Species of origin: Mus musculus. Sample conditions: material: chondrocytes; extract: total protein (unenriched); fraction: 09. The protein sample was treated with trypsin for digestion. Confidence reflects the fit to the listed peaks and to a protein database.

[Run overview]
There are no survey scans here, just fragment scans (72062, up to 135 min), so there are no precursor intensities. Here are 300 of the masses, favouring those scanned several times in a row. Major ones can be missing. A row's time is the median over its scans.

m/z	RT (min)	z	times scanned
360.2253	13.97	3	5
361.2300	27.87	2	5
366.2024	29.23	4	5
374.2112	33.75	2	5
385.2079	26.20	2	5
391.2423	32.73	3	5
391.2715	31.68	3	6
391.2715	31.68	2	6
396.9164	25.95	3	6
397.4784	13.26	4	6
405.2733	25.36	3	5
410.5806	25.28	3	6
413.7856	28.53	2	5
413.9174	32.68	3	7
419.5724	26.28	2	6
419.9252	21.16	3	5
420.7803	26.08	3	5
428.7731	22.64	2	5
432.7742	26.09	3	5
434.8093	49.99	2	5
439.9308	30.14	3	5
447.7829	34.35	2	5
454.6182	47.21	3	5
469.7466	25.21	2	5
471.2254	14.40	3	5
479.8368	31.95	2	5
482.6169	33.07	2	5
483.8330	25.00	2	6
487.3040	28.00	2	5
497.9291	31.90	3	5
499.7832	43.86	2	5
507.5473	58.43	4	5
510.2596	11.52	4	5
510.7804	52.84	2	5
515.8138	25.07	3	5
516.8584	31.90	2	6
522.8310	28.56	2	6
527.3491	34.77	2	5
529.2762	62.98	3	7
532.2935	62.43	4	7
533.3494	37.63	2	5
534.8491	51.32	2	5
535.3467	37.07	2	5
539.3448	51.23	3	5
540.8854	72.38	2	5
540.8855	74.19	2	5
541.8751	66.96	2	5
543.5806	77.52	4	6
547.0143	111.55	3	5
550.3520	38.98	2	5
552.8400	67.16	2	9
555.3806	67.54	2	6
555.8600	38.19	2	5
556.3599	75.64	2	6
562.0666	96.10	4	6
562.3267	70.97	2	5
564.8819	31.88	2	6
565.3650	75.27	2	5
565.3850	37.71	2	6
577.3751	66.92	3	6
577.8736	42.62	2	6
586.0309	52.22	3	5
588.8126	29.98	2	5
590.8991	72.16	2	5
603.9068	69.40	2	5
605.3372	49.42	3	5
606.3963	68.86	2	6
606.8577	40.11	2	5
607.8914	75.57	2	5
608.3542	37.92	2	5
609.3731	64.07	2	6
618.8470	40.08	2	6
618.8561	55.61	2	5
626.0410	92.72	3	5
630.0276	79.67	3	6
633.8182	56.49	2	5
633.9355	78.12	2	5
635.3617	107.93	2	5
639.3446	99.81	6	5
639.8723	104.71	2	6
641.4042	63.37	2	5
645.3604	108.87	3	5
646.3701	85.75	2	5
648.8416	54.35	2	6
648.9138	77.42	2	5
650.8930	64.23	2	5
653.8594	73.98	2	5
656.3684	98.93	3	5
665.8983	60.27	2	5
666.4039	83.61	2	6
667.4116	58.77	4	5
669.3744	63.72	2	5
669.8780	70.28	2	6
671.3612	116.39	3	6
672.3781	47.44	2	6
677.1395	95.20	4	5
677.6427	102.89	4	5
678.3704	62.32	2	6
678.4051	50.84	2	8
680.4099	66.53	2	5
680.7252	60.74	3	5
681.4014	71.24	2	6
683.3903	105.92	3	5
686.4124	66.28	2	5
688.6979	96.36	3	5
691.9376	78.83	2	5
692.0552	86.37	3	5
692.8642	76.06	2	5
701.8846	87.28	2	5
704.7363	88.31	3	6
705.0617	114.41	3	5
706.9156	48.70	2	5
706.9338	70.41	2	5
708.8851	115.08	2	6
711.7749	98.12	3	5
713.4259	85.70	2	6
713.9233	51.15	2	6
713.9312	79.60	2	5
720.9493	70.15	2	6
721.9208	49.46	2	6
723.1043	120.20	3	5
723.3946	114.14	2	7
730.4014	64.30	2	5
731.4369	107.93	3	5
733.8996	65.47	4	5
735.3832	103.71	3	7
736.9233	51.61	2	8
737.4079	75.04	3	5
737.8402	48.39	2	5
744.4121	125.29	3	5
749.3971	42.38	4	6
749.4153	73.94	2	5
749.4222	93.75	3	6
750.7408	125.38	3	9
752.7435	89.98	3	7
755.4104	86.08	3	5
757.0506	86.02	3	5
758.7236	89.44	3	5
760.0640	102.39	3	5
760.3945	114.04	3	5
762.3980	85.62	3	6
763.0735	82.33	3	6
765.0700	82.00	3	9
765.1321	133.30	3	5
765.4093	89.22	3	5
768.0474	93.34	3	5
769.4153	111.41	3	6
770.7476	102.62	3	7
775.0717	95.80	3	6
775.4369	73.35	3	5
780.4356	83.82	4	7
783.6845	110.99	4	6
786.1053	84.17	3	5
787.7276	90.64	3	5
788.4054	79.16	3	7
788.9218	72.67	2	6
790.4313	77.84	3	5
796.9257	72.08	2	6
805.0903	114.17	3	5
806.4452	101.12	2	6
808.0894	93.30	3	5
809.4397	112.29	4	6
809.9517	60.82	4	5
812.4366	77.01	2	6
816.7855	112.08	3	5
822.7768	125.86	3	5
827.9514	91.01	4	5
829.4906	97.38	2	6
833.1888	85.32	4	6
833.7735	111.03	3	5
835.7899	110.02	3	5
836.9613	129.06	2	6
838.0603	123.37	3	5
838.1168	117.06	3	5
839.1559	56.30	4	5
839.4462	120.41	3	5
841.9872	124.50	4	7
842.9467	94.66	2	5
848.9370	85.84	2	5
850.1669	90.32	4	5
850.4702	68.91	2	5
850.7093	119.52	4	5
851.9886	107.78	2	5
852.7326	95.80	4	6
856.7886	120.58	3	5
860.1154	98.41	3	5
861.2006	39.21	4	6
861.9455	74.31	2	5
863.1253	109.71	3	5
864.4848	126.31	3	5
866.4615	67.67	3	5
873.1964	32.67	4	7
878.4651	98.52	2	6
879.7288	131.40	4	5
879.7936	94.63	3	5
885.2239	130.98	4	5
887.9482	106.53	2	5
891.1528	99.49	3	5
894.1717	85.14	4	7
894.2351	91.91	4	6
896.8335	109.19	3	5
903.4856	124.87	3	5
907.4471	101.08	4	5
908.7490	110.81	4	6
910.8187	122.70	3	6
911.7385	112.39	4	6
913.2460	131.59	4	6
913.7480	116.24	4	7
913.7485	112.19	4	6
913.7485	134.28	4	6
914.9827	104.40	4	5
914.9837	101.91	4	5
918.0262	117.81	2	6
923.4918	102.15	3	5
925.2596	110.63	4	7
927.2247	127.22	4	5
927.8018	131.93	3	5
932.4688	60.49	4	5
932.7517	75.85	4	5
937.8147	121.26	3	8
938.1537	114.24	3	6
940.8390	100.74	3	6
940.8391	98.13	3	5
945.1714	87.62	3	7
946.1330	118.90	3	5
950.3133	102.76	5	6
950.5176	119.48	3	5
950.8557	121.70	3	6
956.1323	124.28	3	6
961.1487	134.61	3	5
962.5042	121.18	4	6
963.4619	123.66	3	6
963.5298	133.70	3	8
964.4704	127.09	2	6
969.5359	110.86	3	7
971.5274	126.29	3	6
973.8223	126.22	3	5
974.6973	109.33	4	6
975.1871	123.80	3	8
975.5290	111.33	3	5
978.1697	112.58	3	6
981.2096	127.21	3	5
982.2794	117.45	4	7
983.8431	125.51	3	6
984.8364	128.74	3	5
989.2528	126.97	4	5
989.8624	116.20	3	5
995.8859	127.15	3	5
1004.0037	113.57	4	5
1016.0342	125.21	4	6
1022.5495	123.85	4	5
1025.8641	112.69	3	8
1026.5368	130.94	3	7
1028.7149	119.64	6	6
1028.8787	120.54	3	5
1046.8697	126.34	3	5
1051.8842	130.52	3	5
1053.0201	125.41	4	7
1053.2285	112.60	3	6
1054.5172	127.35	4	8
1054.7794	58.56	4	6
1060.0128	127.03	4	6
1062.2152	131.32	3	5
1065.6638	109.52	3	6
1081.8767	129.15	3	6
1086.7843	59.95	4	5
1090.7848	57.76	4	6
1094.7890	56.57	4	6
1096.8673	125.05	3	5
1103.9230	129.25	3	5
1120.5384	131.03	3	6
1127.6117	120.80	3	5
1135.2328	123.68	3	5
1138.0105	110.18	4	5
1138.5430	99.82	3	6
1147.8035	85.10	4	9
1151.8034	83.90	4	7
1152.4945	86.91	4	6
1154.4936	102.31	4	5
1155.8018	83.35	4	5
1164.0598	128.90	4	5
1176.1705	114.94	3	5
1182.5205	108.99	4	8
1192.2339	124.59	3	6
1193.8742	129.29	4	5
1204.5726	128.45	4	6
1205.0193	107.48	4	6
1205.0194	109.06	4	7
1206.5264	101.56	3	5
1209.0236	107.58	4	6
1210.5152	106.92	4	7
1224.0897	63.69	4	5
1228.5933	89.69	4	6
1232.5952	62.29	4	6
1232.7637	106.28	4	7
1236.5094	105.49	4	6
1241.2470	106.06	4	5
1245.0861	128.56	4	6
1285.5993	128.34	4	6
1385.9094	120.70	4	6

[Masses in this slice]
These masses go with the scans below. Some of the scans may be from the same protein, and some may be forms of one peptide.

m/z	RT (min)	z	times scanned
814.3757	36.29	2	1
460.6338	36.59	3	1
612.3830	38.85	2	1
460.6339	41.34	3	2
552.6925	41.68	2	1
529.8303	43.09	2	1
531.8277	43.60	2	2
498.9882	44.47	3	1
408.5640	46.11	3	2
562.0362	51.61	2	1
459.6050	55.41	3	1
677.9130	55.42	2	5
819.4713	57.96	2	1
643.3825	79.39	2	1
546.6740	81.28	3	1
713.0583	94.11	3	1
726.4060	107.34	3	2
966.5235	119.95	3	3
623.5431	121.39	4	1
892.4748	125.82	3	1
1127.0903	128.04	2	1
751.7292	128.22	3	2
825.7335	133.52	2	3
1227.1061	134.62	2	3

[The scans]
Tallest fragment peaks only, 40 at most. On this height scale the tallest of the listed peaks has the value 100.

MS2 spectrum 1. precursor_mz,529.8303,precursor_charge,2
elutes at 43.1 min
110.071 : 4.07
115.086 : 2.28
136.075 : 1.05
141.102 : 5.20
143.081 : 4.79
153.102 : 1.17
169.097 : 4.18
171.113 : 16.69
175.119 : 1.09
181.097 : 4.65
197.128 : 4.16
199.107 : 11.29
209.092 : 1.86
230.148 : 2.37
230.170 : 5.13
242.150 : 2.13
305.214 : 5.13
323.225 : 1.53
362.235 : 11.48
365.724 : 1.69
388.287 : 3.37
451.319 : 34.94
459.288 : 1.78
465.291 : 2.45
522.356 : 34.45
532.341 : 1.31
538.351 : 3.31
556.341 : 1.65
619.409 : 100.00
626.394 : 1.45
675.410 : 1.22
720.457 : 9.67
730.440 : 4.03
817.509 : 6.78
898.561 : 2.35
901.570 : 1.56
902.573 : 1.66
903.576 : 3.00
Match: AAVPTPAK[TMTpro]
How sure: very high
Matched peaks:
mz,ion
115.09,a2
141.10,int(PA-CO)
143.08,b2
169.10,int(PA)
171.11,int(AV)
181.10,int(PT-H2O)
197.13,int(VP)
199.11,int(PT)
242.15,b3
305.21,intact tag
451.32,y1
522.36,y2
619.41,y3
720.46,y4
817.51,y5
898.56,y6-H2O

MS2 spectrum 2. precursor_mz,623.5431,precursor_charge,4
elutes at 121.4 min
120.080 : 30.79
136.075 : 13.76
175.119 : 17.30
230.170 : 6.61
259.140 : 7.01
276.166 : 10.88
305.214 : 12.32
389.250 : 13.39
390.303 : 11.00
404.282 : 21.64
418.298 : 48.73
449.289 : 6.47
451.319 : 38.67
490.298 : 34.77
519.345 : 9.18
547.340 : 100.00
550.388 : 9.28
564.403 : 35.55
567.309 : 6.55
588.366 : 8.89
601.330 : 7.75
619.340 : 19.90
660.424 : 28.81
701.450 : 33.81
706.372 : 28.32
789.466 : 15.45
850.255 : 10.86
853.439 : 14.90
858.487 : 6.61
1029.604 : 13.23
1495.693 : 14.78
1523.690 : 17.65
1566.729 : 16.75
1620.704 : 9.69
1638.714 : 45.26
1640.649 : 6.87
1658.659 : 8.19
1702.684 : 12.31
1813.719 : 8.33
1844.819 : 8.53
Match: [TMTpro]-IEIESFFEGEDFSETLTR with a calcium ion in place of two protons (+37.947 Da); the site is not settled
How sure: high
Matched peaks:
mz,ion
120.08,imm. F
175.12,y1
259.14,y2-NH3
276.17,y2
305.21,intact tag
389.25,y3
390.30,a1
418.30,b1
490.30,y4
519.35,a2
547.34,b2
601.33,y5-H2O
619.34,y5
660.42,b3
706.37,y6
789.47,b4
853.44,y7
858.49,b5-H2O
1495.69,a10
1523.69,b10
1620.70,b11-H2O
1638.71,b11
1702.68,y14
1813.72,y15-H2O

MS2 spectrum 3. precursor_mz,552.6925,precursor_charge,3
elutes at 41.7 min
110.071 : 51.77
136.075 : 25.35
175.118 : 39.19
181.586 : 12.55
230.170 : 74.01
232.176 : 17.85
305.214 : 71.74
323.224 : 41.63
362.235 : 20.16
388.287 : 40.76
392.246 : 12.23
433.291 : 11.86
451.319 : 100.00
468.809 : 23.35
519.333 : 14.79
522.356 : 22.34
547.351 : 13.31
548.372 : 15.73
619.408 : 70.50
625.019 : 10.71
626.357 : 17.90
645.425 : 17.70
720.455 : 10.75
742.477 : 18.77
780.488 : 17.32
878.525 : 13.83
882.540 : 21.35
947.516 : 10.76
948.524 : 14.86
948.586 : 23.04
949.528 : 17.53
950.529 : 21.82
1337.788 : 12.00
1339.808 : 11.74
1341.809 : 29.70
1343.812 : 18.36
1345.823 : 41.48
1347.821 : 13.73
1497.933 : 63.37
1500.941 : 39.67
Match: [TMTpro]-K[TMTpro]GAATPAK[TMTpro]
How sure: very high
Matched peaks:
mz,ion
305.21,intact tag
433.29,b3^2
451.32,y1
468.81,b4^2
519.33,b5^2
522.36,y2
619.41,y3
720.46,y4

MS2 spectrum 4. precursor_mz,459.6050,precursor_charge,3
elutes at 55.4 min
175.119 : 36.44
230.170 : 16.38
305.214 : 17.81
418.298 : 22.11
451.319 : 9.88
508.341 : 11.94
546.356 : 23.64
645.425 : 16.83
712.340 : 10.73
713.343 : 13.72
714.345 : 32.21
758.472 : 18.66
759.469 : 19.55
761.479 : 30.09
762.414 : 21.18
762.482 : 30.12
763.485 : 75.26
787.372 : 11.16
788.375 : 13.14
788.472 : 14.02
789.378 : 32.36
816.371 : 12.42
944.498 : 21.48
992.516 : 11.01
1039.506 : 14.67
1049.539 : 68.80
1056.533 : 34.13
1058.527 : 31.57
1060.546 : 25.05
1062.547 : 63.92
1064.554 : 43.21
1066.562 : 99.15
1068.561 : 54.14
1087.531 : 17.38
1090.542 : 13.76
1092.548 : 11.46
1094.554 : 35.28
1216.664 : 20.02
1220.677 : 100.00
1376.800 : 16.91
Match: [TMTpro]-LVSQDGK[TMTpro] with a sodium ion in place of a proton (+21.982 Da); the site is not settled
How sure: very low
Matched peaks:
mz,ion
305.21,intact tag
418.30,b1
451.32,y1
508.34,y2
1376.80,parent

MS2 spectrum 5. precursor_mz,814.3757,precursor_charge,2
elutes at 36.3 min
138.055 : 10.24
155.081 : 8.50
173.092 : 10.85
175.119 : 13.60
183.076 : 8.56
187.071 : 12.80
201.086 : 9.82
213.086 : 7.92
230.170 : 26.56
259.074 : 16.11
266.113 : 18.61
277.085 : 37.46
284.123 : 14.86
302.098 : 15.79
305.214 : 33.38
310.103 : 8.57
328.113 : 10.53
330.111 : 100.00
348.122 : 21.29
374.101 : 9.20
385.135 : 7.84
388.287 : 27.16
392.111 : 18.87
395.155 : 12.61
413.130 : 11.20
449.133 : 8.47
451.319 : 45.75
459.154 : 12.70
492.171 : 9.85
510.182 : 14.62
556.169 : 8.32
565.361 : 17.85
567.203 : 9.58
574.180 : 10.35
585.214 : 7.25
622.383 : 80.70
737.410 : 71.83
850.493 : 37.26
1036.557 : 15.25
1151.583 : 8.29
Match: EAM[Oxidation]EDGEIDGNK[TMTpro]
How sure: very high
Matched peaks:
mz,ion
173.09,a2
183.08,b2-H2O
187.07,int(GE)
201.09,b2
259.07,int(M[Oxidation]E-H2O)
277.09,int(M[Oxidation]E)
284.12,b3-CH4SO
302.10,int(EDG)
305.21,intact tag
330.11,b3-H2O
348.12,b3
374.10,int(M[Oxidation]ED-H2O)
392.11,int(M[Oxidation]ED)
449.13,int(M[Oxidation]EDG)
451.32,y1
459.15,b4-H2O
565.36,y2
574.18,b5-H2O
585.21,b6-CH4SO
622.38,y3
737.41,y4
850.49,y5
1036.56,y7
1151.58,y8

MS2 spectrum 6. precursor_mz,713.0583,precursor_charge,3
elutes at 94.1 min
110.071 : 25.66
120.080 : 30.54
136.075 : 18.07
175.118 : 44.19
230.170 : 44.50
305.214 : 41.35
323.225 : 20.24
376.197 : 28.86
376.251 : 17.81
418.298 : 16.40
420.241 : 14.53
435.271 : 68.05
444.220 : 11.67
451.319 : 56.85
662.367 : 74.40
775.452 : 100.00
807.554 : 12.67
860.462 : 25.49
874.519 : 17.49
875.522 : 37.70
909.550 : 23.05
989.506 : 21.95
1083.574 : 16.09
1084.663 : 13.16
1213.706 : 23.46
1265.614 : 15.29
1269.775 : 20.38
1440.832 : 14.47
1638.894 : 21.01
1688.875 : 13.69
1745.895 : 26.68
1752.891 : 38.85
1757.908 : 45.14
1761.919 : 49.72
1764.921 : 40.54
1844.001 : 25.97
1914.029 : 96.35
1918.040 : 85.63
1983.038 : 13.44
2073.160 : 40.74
Match: [TMTpro]-AK[TMTpro]FEELNM[Oxidation]DLFR
How sure: very high
Matched peaks:
mz,ion
120.08,imm. F
175.12,y1
305.21,intact tag
376.25,b1
435.27,y3
860.46,y7-CH4SO
989.51,y8-CH4SO
1084.66,b4
1213.71,b5
1265.61,y10-CH4SO
1440.83,b7
1638.89,b9-CH4SO
1761.92,y11

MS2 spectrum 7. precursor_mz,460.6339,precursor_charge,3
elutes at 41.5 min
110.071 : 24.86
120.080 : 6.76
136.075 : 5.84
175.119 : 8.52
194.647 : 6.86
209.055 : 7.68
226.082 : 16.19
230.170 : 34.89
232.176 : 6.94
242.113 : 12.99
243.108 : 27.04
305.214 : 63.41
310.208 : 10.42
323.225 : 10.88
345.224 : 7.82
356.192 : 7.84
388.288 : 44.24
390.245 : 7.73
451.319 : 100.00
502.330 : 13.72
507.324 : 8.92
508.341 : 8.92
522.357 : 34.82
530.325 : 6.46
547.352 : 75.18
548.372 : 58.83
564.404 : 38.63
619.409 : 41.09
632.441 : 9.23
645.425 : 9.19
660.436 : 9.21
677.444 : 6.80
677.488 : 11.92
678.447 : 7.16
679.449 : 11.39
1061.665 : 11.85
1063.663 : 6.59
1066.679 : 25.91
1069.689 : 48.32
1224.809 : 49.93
Match: K[TMTpro]NITPAK[TMTpro]
How sure: moderate
Matched peaks:
mz,ion
305.21,intact tag
310.21,y3^2
451.32,y1
522.36,y2
530.33,b2-NH3
547.35,b2
619.41,y3
632.44,a3
660.44,b3

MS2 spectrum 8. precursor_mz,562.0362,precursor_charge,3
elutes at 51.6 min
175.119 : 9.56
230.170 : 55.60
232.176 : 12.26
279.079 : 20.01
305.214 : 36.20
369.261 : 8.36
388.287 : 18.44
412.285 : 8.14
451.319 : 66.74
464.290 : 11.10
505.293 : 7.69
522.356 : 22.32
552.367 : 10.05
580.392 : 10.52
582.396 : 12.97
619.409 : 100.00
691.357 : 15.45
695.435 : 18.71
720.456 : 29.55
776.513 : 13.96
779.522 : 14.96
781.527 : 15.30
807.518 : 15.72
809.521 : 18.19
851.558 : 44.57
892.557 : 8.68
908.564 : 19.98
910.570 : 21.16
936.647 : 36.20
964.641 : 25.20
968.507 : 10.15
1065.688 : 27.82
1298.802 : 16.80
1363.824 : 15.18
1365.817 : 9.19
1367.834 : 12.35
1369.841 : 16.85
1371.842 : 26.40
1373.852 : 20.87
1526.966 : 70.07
Match: [TMTpro]-K[TMTpro]NITPAK[TMTpro]
How sure: very high
Matched peaks:
mz,ion
305.21,intact tag
369.26,b1^2
451.32,y1
522.36,y2
619.41,y3
720.46,y4
851.56,b2
936.65,a3
964.64,b3
1065.69,b4

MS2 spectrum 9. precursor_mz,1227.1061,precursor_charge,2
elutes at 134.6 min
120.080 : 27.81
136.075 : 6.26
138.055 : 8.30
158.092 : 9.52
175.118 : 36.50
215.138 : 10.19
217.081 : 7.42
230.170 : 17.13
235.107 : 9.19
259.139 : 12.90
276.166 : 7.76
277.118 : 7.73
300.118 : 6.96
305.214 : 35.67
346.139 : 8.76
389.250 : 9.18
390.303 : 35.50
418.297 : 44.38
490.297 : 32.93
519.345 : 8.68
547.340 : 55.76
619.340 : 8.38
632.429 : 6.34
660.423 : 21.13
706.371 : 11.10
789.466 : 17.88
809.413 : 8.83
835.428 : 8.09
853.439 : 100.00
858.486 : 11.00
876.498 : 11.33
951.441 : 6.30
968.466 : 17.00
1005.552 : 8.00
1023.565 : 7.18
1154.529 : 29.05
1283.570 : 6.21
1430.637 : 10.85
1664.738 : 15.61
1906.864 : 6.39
Compared with scan 2, the neutral mass is about 37.95 Da lighter. Shared peaks include that scan's b4, y1, y2, y3, y4, y5, y6 and y7. Shifted by that mass: that scan's y14 to 1664.74.
Match: [TMTpro]-IEIESFFEGEDFSETLTR
How sure: very high
Matched peaks:
mz,ion
120.08,imm. F
158.09,y1-NH3
175.12,y1
215.14,int(TL)
217.08,int(ES)
235.11,int(SF)
259.14,y2-NH3
276.17,y2
277.12,int(FE)
305.21,intact tag
389.25,y3
390.30,a1
418.30,b1
490.30,y4
519.35,a2
547.34,b2
619.34,y5
632.43,a3
660.42,b3
706.37,y6
789.47,b4
835.43,y7-H2O
853.44,y7
858.49,b5-H2O
876.50,b5
951.44,y8-NH3
968.47,y8
1005.55,b6-H2O
1023.57,b6
1154.53,y10
1283.57,y11
1430.64,y12
1664.74,y14
1906.86,y16

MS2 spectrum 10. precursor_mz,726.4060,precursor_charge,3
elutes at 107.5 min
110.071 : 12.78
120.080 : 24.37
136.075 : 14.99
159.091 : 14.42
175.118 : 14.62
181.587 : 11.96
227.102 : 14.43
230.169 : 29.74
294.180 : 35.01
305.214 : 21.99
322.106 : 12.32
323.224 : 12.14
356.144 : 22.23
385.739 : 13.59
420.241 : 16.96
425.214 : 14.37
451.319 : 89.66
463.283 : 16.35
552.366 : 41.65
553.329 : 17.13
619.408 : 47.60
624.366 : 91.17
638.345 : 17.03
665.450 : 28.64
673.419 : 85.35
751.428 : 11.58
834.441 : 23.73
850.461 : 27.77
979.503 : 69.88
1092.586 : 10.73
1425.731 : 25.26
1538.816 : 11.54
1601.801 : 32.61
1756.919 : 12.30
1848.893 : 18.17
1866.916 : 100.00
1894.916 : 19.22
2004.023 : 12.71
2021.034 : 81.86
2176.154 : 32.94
Match: [TMTpro]-TFAPEEISAM[Dioxidation]VLTK[TMTpro]
How sure: high
Matched peaks:
mz,ion
120.08,imm. F
305.21,intact tag
322.11,int(SAM[Dioxidation])
356.14,int(PEE)
451.32,y1
552.37,y2
553.33,b2
624.37,b3
665.45,y3
850.46,b5
979.50,b6
1092.59,b7

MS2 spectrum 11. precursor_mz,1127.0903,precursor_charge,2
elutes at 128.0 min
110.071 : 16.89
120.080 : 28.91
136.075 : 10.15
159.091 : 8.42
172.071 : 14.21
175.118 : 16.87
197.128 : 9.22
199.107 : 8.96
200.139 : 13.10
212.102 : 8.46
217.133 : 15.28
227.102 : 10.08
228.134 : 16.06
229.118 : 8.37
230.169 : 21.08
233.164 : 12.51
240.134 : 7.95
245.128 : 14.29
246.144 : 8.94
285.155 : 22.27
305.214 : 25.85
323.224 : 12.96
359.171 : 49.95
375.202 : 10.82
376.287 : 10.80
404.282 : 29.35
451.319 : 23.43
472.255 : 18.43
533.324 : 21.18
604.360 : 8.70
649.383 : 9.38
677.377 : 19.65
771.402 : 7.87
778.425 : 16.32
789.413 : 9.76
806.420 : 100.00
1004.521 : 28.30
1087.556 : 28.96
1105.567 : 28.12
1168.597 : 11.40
Match: [TMTpro]-VEGSEPTTPFNLFIGNLN
How sure: high
Matched peaks:
mz,ion
120.08,imm. F
172.07,int(GN)
199.11,int(PT)
217.13,int(PF-CO)
227.10,int(EP)
228.13,y2-H2O
229.12,y2-NH3
245.13,int(PF)
246.14,y2
285.16,int(IGN)
305.21,intact tag
359.17,int(PFN)
375.20,int(FNL)
376.29,a1
404.28,b1
472.26,int(PFNL)
533.32,b2
649.38,a4
677.38,b4
778.43,a5
806.42,b5
1004.52,b7
1087.56,b8-H2O
1105.57,b8

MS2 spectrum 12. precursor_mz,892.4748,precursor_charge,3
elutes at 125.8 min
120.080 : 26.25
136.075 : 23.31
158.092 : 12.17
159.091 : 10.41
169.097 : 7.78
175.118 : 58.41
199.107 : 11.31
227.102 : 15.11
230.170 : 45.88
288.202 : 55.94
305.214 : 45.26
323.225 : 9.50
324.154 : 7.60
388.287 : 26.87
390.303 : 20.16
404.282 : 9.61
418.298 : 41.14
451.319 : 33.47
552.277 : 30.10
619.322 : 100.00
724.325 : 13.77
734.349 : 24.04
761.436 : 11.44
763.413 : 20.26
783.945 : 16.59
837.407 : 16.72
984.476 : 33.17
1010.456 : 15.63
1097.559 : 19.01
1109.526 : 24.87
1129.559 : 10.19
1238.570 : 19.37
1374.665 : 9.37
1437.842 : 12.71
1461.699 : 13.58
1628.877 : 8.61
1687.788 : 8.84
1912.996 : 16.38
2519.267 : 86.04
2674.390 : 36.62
Match: [TMTpro]-ITEDELK[TMTpro]EVFEDAMEIR
How sure: very high
Matched peaks:
mz,ion
120.08,imm. F
158.09,y1-NH3
175.12,y1
288.20,y2
305.21,intact tag
390.30,a1
418.30,b1
619.32,y5
734.35,y6
763.41,b4
783.95,b8^2
1010.46,y8
1109.53,y9
1129.56,y16^2
1238.57,y10
1437.84,b7
1913.00,y13

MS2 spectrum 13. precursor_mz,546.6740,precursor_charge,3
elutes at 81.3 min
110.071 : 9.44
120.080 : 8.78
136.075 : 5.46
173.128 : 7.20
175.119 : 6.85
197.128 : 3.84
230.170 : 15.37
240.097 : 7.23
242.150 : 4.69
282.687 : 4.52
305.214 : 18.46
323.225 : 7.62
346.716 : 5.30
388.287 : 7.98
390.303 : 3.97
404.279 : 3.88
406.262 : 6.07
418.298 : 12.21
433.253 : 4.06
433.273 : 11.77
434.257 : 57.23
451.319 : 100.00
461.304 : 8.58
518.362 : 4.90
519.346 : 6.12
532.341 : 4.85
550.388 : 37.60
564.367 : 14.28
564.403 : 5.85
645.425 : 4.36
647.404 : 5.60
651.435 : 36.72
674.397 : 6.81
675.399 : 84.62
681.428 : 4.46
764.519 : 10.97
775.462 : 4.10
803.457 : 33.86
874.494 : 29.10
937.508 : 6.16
Match: [TMTpro]-ELQQALTVK[TMTpro]
How sure: very high
Matched peaks:
mz,ion
242.15,int(LQ)
305.21,intact tag
406.26,a1
434.26,b1
451.32,y1
519.35,a2
550.39,y2
647.40,a3
651.44,y3
675.40,b3
764.52,y4
775.46,a4
803.46,b4
874.49,b5

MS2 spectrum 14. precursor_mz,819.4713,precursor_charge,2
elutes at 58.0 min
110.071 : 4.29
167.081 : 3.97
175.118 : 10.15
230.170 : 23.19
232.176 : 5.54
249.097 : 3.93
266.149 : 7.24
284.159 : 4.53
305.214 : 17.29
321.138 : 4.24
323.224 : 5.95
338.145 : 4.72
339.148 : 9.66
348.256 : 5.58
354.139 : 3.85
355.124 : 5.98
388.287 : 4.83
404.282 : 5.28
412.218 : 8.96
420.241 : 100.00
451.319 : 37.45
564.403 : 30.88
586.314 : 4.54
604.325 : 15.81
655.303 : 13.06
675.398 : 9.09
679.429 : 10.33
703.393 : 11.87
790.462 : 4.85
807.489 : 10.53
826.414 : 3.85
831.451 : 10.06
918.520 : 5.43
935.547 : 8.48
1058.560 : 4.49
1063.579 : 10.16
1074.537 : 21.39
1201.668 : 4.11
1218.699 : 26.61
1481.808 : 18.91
Match: [TMTpro]-DPSVQQDIK[TMTpro]
How sure: very high
Matched peaks:
mz,ion
266.15,int(PSV-H2O)
284.16,int(PSV)
305.21,intact tag
412.22,int(PSVQ)
420.24,b1
451.32,y1
564.40,y2
586.31,b3-H2O
604.33,b3
655.30,int(PSVQQD)
675.40,a4
679.43,y3
703.39,b4
790.46,y4-NH3
807.49,y4
831.45,b5
918.52,y5-NH3
935.55,y5
1074.54,b7
1201.67,y8-NH3
1218.70,y8

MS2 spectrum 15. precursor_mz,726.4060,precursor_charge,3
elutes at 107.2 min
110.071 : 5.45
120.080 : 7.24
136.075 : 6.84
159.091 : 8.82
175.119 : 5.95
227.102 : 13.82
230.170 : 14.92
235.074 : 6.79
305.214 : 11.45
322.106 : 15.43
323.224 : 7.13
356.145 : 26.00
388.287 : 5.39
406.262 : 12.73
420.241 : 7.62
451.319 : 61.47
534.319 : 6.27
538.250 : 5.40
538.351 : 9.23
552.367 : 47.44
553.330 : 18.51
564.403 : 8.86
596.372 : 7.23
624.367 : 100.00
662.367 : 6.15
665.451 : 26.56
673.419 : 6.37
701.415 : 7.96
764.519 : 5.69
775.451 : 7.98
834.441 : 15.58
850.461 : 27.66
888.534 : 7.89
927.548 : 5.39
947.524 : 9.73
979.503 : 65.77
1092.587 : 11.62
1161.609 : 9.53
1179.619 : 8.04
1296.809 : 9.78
The same precursor as scan 10 and at about the same time. Recurring here: scan 10's b2, b3, b5, b6, b7, y1, y2 and y3.
Match: [TMTpro]-TFAPEEISAM[Dioxidation]VLTK[TMTpro]
How sure: high
Matched peaks:
mz,ion
120.08,imm. F
227.10,int(PE)
235.07,int(AM[Dioxidation])
305.21,intact tag
322.11,int(SAM[Dioxidation])
356.15,int(PEE)
406.26,b1
451.32,y1
552.37,y2
553.33,b2
596.37,a3
624.37,b3
665.45,y3
764.52,y4
850.46,b5
927.55,y5
979.50,b6
1092.59,b7
1161.61,b8-H2O
1179.62,b8

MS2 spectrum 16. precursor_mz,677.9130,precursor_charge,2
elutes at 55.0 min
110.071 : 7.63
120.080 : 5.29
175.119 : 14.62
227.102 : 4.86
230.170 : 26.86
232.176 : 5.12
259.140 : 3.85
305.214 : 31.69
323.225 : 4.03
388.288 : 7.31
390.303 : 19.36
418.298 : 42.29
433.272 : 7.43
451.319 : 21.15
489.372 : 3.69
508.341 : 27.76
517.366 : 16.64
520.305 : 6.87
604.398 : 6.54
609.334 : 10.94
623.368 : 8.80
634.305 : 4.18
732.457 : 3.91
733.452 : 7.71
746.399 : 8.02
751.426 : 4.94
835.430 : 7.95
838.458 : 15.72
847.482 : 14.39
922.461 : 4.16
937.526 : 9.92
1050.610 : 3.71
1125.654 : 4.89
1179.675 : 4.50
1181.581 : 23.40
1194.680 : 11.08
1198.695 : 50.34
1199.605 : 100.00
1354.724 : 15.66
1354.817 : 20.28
Match: [TMTpro]-LVSQDGK[TMTpro]
How sure: very high
Matched peaks:
mz,ion
305.21,intact tag
390.30,a1
418.30,b1
451.32,y1
489.37,a2
508.34,y2
517.37,b2
604.40,b3
623.37,y3
732.46,b4
751.43,y4
838.46,y5
847.48,b5
937.53,y6
1354.82,parent

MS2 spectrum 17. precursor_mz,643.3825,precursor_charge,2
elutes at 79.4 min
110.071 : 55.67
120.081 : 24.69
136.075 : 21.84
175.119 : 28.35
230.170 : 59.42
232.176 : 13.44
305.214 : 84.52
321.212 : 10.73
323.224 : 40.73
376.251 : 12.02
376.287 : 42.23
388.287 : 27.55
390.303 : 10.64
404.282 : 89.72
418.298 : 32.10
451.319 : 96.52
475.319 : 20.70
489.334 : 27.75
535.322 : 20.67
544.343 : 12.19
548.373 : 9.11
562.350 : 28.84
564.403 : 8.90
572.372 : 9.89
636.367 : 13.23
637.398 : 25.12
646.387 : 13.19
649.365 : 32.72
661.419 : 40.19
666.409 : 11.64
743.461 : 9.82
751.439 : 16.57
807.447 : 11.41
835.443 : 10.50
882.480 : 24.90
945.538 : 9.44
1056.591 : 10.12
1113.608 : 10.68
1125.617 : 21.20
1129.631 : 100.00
Match: unidentified

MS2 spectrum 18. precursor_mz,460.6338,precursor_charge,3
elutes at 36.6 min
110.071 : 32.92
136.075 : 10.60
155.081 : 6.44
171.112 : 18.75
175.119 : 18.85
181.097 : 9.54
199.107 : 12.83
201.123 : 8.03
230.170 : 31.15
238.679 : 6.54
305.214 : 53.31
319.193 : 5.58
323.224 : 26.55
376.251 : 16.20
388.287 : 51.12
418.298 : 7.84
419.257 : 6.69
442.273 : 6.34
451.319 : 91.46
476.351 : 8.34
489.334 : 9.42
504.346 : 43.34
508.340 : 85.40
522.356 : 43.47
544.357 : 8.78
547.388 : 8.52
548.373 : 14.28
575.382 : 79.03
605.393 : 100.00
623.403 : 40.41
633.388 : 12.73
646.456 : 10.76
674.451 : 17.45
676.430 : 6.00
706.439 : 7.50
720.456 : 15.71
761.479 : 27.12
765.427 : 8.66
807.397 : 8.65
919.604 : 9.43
Match: K[TMTpro]AAVTPGK[TMTpro]
How sure: high
Matched peaks:
mz,ion
155.08,int(PG)
171.11,int(AV)
181.10,int(TP-H2O)
199.11,int(TP)
201.12,int(VT)
305.21,intact tag
451.32,y1
476.35,a2
504.35,b2
508.34,y2
547.39,a3
575.38,b3
605.39,y3
646.46,a4
674.45,b4
706.44,y4

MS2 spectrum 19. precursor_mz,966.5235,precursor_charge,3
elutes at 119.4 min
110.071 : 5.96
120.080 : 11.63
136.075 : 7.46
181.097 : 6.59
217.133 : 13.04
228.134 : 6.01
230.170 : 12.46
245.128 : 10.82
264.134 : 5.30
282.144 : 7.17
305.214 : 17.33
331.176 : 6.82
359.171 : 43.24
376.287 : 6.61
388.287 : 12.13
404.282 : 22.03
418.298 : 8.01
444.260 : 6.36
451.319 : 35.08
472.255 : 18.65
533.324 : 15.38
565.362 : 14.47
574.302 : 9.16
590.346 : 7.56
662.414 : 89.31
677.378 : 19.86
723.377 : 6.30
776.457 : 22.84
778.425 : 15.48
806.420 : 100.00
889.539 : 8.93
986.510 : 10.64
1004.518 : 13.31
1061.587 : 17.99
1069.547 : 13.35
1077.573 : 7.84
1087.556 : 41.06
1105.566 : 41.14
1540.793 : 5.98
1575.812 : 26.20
Relative to scan 11, the neutral mass is about 644.38 Da heavier. The peaks in common include that scan's b1, b2, b4, b5, b7 and b8.
Match: [TMTpro]-VEGSEPTTPFNLFIGN[Deamidated]LNPNK[TMTpro]
How sure: high
Matched peaks:
mz,ion
120.08,imm. F
217.13,int(PF-CO)
228.13,int(NL)
245.13,int(PF)
305.21,intact tag
359.17,int(PFN)
376.29,a1
404.28,b1
451.32,y1
472.26,int(PFNL)
533.32,b2
565.36,y2
590.35,b3
662.41,y3
677.38,b4
776.46,y4
778.43,a5
806.42,b5
889.54,y5
986.51,b7-H2O
1004.52,b7
1061.59,y7
1077.57,a8
1087.56,b8-H2O
1105.57,b8

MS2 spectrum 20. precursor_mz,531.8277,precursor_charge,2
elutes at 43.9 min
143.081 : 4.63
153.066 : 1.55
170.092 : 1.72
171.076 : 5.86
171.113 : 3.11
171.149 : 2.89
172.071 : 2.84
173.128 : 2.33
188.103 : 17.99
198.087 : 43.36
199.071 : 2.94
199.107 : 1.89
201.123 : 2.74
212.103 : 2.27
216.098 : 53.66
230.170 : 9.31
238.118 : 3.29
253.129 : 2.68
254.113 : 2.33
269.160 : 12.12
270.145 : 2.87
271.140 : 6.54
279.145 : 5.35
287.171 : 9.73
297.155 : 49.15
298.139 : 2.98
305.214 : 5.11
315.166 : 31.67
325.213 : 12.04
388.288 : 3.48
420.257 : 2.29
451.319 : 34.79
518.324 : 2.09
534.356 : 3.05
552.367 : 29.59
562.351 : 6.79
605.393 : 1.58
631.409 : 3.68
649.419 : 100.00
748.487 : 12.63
Match: NTVVPTK[TMTpro]
How sure: very high
Matched peaks:
mz,ion
171.11,int(PT-CO)
173.13,int(TV-CO)
188.10,a2
198.09,b2-H2O
199.07,b2-NH3
199.11,int(PT)
201.12,int(TV)
216.10,b2
287.17,a3
297.16,b3-H2O
298.14,b3-NH3
305.21,intact tag
315.17,b3
451.32,y1
534.36,y2-H2O
552.37,y2
631.41,y3-H2O
649.42,y3
748.49,y4

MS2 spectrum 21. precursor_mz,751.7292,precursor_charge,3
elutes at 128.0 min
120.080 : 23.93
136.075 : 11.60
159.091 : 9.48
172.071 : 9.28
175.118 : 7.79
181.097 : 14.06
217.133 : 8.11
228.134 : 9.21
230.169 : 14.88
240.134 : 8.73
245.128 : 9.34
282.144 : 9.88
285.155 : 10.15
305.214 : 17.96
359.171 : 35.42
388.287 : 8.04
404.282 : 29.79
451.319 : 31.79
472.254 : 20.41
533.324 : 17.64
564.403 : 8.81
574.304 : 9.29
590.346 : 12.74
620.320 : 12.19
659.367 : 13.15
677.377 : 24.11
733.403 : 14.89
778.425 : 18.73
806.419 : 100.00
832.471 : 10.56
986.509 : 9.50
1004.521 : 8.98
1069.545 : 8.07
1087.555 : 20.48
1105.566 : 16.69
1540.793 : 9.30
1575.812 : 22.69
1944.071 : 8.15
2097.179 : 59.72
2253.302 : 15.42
Same neutral mass as scan 11, at another charge and at about the same time. Shared peaks include that scan's b1, b2, b4, b5, b7 and b8.
Match: [TMTpro]-VEGSEPTTPFNLFIGNLN
How sure: high
Matched peaks:
mz,ion
120.08,imm. F
228.13,y2-H2O
285.16,int(IGN)
305.21,intact tag
359.17,int(PFN)
404.28,b1
472.25,int(PFNL)
533.32,b2
590.35,b3
659.37,b4-H2O
677.38,b4
778.43,a5
806.42,b5
986.51,b7-H2O
1004.52,b7
1087.56,b8-H2O
1105.57,b8

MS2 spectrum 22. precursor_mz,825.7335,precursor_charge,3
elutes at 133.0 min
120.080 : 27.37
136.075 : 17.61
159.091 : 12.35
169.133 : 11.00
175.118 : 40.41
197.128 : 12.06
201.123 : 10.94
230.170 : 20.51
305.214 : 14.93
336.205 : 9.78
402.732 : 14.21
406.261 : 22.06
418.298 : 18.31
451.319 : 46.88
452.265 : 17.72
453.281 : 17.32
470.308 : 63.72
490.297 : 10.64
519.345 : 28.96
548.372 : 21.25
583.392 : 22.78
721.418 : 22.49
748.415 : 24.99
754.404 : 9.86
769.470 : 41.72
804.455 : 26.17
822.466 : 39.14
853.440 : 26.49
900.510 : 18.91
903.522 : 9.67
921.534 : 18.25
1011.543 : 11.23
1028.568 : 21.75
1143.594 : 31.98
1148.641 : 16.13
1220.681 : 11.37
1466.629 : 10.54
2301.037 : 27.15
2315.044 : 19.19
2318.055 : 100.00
Match: [TMTpro]-IEIESFFEGEDFSETLTR plus a sodium ion in place of a proton (+21.982 Da), site not determined
How sure: low
Matched peaks:
mz,ion
120.08,imm. F
175.12,y1
305.21,intact tag
418.30,b1
490.30,y4
519.35,a2
853.44,y7

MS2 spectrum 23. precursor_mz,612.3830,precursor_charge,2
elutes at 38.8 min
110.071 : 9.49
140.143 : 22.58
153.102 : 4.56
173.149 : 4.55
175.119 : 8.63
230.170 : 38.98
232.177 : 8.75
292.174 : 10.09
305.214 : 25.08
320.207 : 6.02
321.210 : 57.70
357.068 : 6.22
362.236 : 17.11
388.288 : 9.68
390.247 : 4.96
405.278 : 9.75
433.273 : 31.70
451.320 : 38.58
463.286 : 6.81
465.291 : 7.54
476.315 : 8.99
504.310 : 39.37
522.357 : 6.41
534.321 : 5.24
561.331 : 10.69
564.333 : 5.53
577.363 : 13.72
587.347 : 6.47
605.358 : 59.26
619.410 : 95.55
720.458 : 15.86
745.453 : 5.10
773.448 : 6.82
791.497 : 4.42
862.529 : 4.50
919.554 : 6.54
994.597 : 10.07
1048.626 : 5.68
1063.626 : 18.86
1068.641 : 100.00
Against scan 3, the neutral mass is about 432.30 Da lighter. The peaks in common include scan 3's y1, y2, y3 and y4.
Match: [TMTpro]-GAATPAK[TMTpro]
How sure: very high
Matched peaks:
mz,ion
305.21,intact tag
362.24,b1
405.28,a2
433.27,b2
451.32,y1
476.32,a3
504.31,b3
522.36,y2
577.36,a4
587.35,b4-H2O
605.36,b4
619.41,y3
720.46,y4
745.45,a6
773.45,b6
791.50,y5
862.53,y6

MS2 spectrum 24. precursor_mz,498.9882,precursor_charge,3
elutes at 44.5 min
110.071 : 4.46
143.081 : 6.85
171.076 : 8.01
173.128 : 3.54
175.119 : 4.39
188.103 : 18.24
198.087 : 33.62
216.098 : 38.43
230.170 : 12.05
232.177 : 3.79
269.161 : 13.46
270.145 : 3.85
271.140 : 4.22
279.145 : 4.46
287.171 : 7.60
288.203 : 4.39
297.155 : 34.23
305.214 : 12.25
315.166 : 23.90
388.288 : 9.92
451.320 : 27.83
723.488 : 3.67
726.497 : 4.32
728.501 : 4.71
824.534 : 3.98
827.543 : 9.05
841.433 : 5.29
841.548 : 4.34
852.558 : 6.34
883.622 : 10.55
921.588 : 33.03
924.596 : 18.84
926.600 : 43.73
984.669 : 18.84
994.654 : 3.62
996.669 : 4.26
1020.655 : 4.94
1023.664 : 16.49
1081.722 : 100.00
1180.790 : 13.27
Relative to scan 20, the neutral mass is about 432.30 Da heavier. The peaks in common include scan 20's b2, b3 and y1. Shifted by that mass: scan 20's y2 to 984.67 (y3 here), y3 to 1081.72 (y4 here), y4 to 1180.79 (y5 here).
Match: NTVVPTK[TMTpro]K[TMTpro]
How sure: very high
Matched peaks:
mz,ion
188.10,a2
198.09,b2-H2O
216.10,b2
287.17,a3
297.16,b3-H2O
305.21,intact tag
315.17,b3
451.32,y1
883.62,y2
984.67,y3
1081.72,y4
1180.79,y5

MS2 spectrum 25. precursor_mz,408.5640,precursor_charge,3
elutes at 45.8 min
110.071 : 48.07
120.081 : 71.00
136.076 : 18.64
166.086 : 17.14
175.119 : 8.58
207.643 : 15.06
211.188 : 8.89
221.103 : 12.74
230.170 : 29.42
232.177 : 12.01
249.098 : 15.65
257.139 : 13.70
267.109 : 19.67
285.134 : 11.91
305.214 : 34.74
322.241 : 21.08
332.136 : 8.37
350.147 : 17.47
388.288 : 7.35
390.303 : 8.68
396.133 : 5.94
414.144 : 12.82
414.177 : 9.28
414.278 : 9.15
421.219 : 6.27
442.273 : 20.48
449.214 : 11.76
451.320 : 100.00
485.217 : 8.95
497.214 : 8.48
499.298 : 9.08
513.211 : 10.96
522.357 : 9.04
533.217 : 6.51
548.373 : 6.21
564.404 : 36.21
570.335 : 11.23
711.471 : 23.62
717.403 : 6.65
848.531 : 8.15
Match: VM[Oxidation]EHFIK[TMTpro]
How sure: high
Competing matches: VMEH[Oxidation]FIK[TMTpro] [very low]
Too few site-determining ions to place the modification firmly.
Matched peaks for the first candidate:
mz,ion
110.07,imm. H
120.08,imm. F
249.10,int(EH-H2O)
257.14,int(HF-CO)
267.11,int(EH)
285.13,int(HF)
305.21,intact tag
396.13,int(M[Oxidation]EH-H2O)
414.14,int(M[Oxidation]EH)
414.18,int(EHF)
449.21,b4-CH4SO
451.32,y1
485.22,a4
513.21,b4
564.40,y2
711.47,y3
848.53,y4

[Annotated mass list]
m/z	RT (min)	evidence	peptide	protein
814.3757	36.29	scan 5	EAM[Oxidation]EDGEIDGNK[TMTpro]	Ncl
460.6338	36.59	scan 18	K[TMTpro]AAVTPGK[TMTpro]	Ncl
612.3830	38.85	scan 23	[TMTpro]-GAATPAK[TMTpro]	Ncl
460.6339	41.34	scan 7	K[TMTpro]NITPAK[TMTpro] (uncertain)	Ncl, if the peptide is right
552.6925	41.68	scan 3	[TMTpro]-K[TMTpro]GAATPAK[TMTpro]	Ncl
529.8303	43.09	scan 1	AAVPTPAK[TMTpro]	Ncl
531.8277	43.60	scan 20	NTVVPTK[TMTpro]	Hspa5
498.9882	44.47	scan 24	NTVVPTK[TMTpro]K[TMTpro]	Hspa5
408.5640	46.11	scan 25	VM[Oxidation]EHFIK[TMTpro] (site uncertain)	Hspa5
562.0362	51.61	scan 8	[TMTpro]-K[TMTpro]NITPAK[TMTpro]	Ncl
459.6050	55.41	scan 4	[TMTpro]-LVSQDGK[TMTpro] and a sodium ion in place of a proton (+21.982 Da), position not fixed by the fragments (only a guess)	Ncl, if the peptide is right
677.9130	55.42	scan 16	[TMTpro]-LVSQDGK[TMTpro]	Ncl
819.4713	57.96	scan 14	[TMTpro]-DPSVQQDIK[TMTpro]	Hspa5
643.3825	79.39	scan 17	unknown	-
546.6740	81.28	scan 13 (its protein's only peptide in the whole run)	[TMTpro]-ELQQALTVK[TMTpro]	Smc5 (rests on one peptide)
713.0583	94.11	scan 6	[TMTpro]-AK[TMTpro]FEELNM[Oxidation]DLFR	Hspa5
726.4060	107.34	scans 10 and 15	[TMTpro]-TFAPEEISAM[Dioxidation]VLTK[TMTpro]	Hspa5
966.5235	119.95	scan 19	[TMTpro]-VEGSEPTTPFNLFIGN[Deamidated]LNPNK[TMTpro]	Ncl
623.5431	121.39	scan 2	[TMTpro]-IEIESFFEGEDFSETLTR + a calcium ion in place of two protons (+37.947 Da) (site open)	Hspa5
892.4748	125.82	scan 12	[TMTpro]-ITEDELK[TMTpro]EVFEDAMEIR	Ncl
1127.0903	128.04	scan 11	[TMTpro]-VEGSEPTTPFNLFIGNLN	Ncl
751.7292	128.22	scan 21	[TMTpro]-VEGSEPTTPFNLFIGNLN	Ncl
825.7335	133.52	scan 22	[TMTpro]-IEIESFFEGEDFSETLTR and a sodium ion in place of a proton (+21.982 Da), position not fixed by the fragments (only a guess)	Hspa5, if the peptide is right
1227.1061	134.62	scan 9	[TMTpro]-IEIESFFEGEDFSETLTR	Hspa5

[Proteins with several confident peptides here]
- Scans 1, 3, 5, 8, 11, 12, 16, 18, 19, 21 and 23: 10 peptides of Nucleolin (Ncl, P09405). These scans cover residues 72-87, 96-102, 125-132, 300-320, 406-429 and 625-636 of its 707 residues. Scans 4 and 7 may belong here too.
- Scans 2, 6, 9, 10, 14, 15, 20, 24 and 25: 7 peptides of Endoplasmic reticulum chaperone BiP (Hspa5, P20029). These scans cover residues 106-114, 140-153, 263-269, 308-337 and 441-448 of its 655 residues. Scan 22 may belong here too.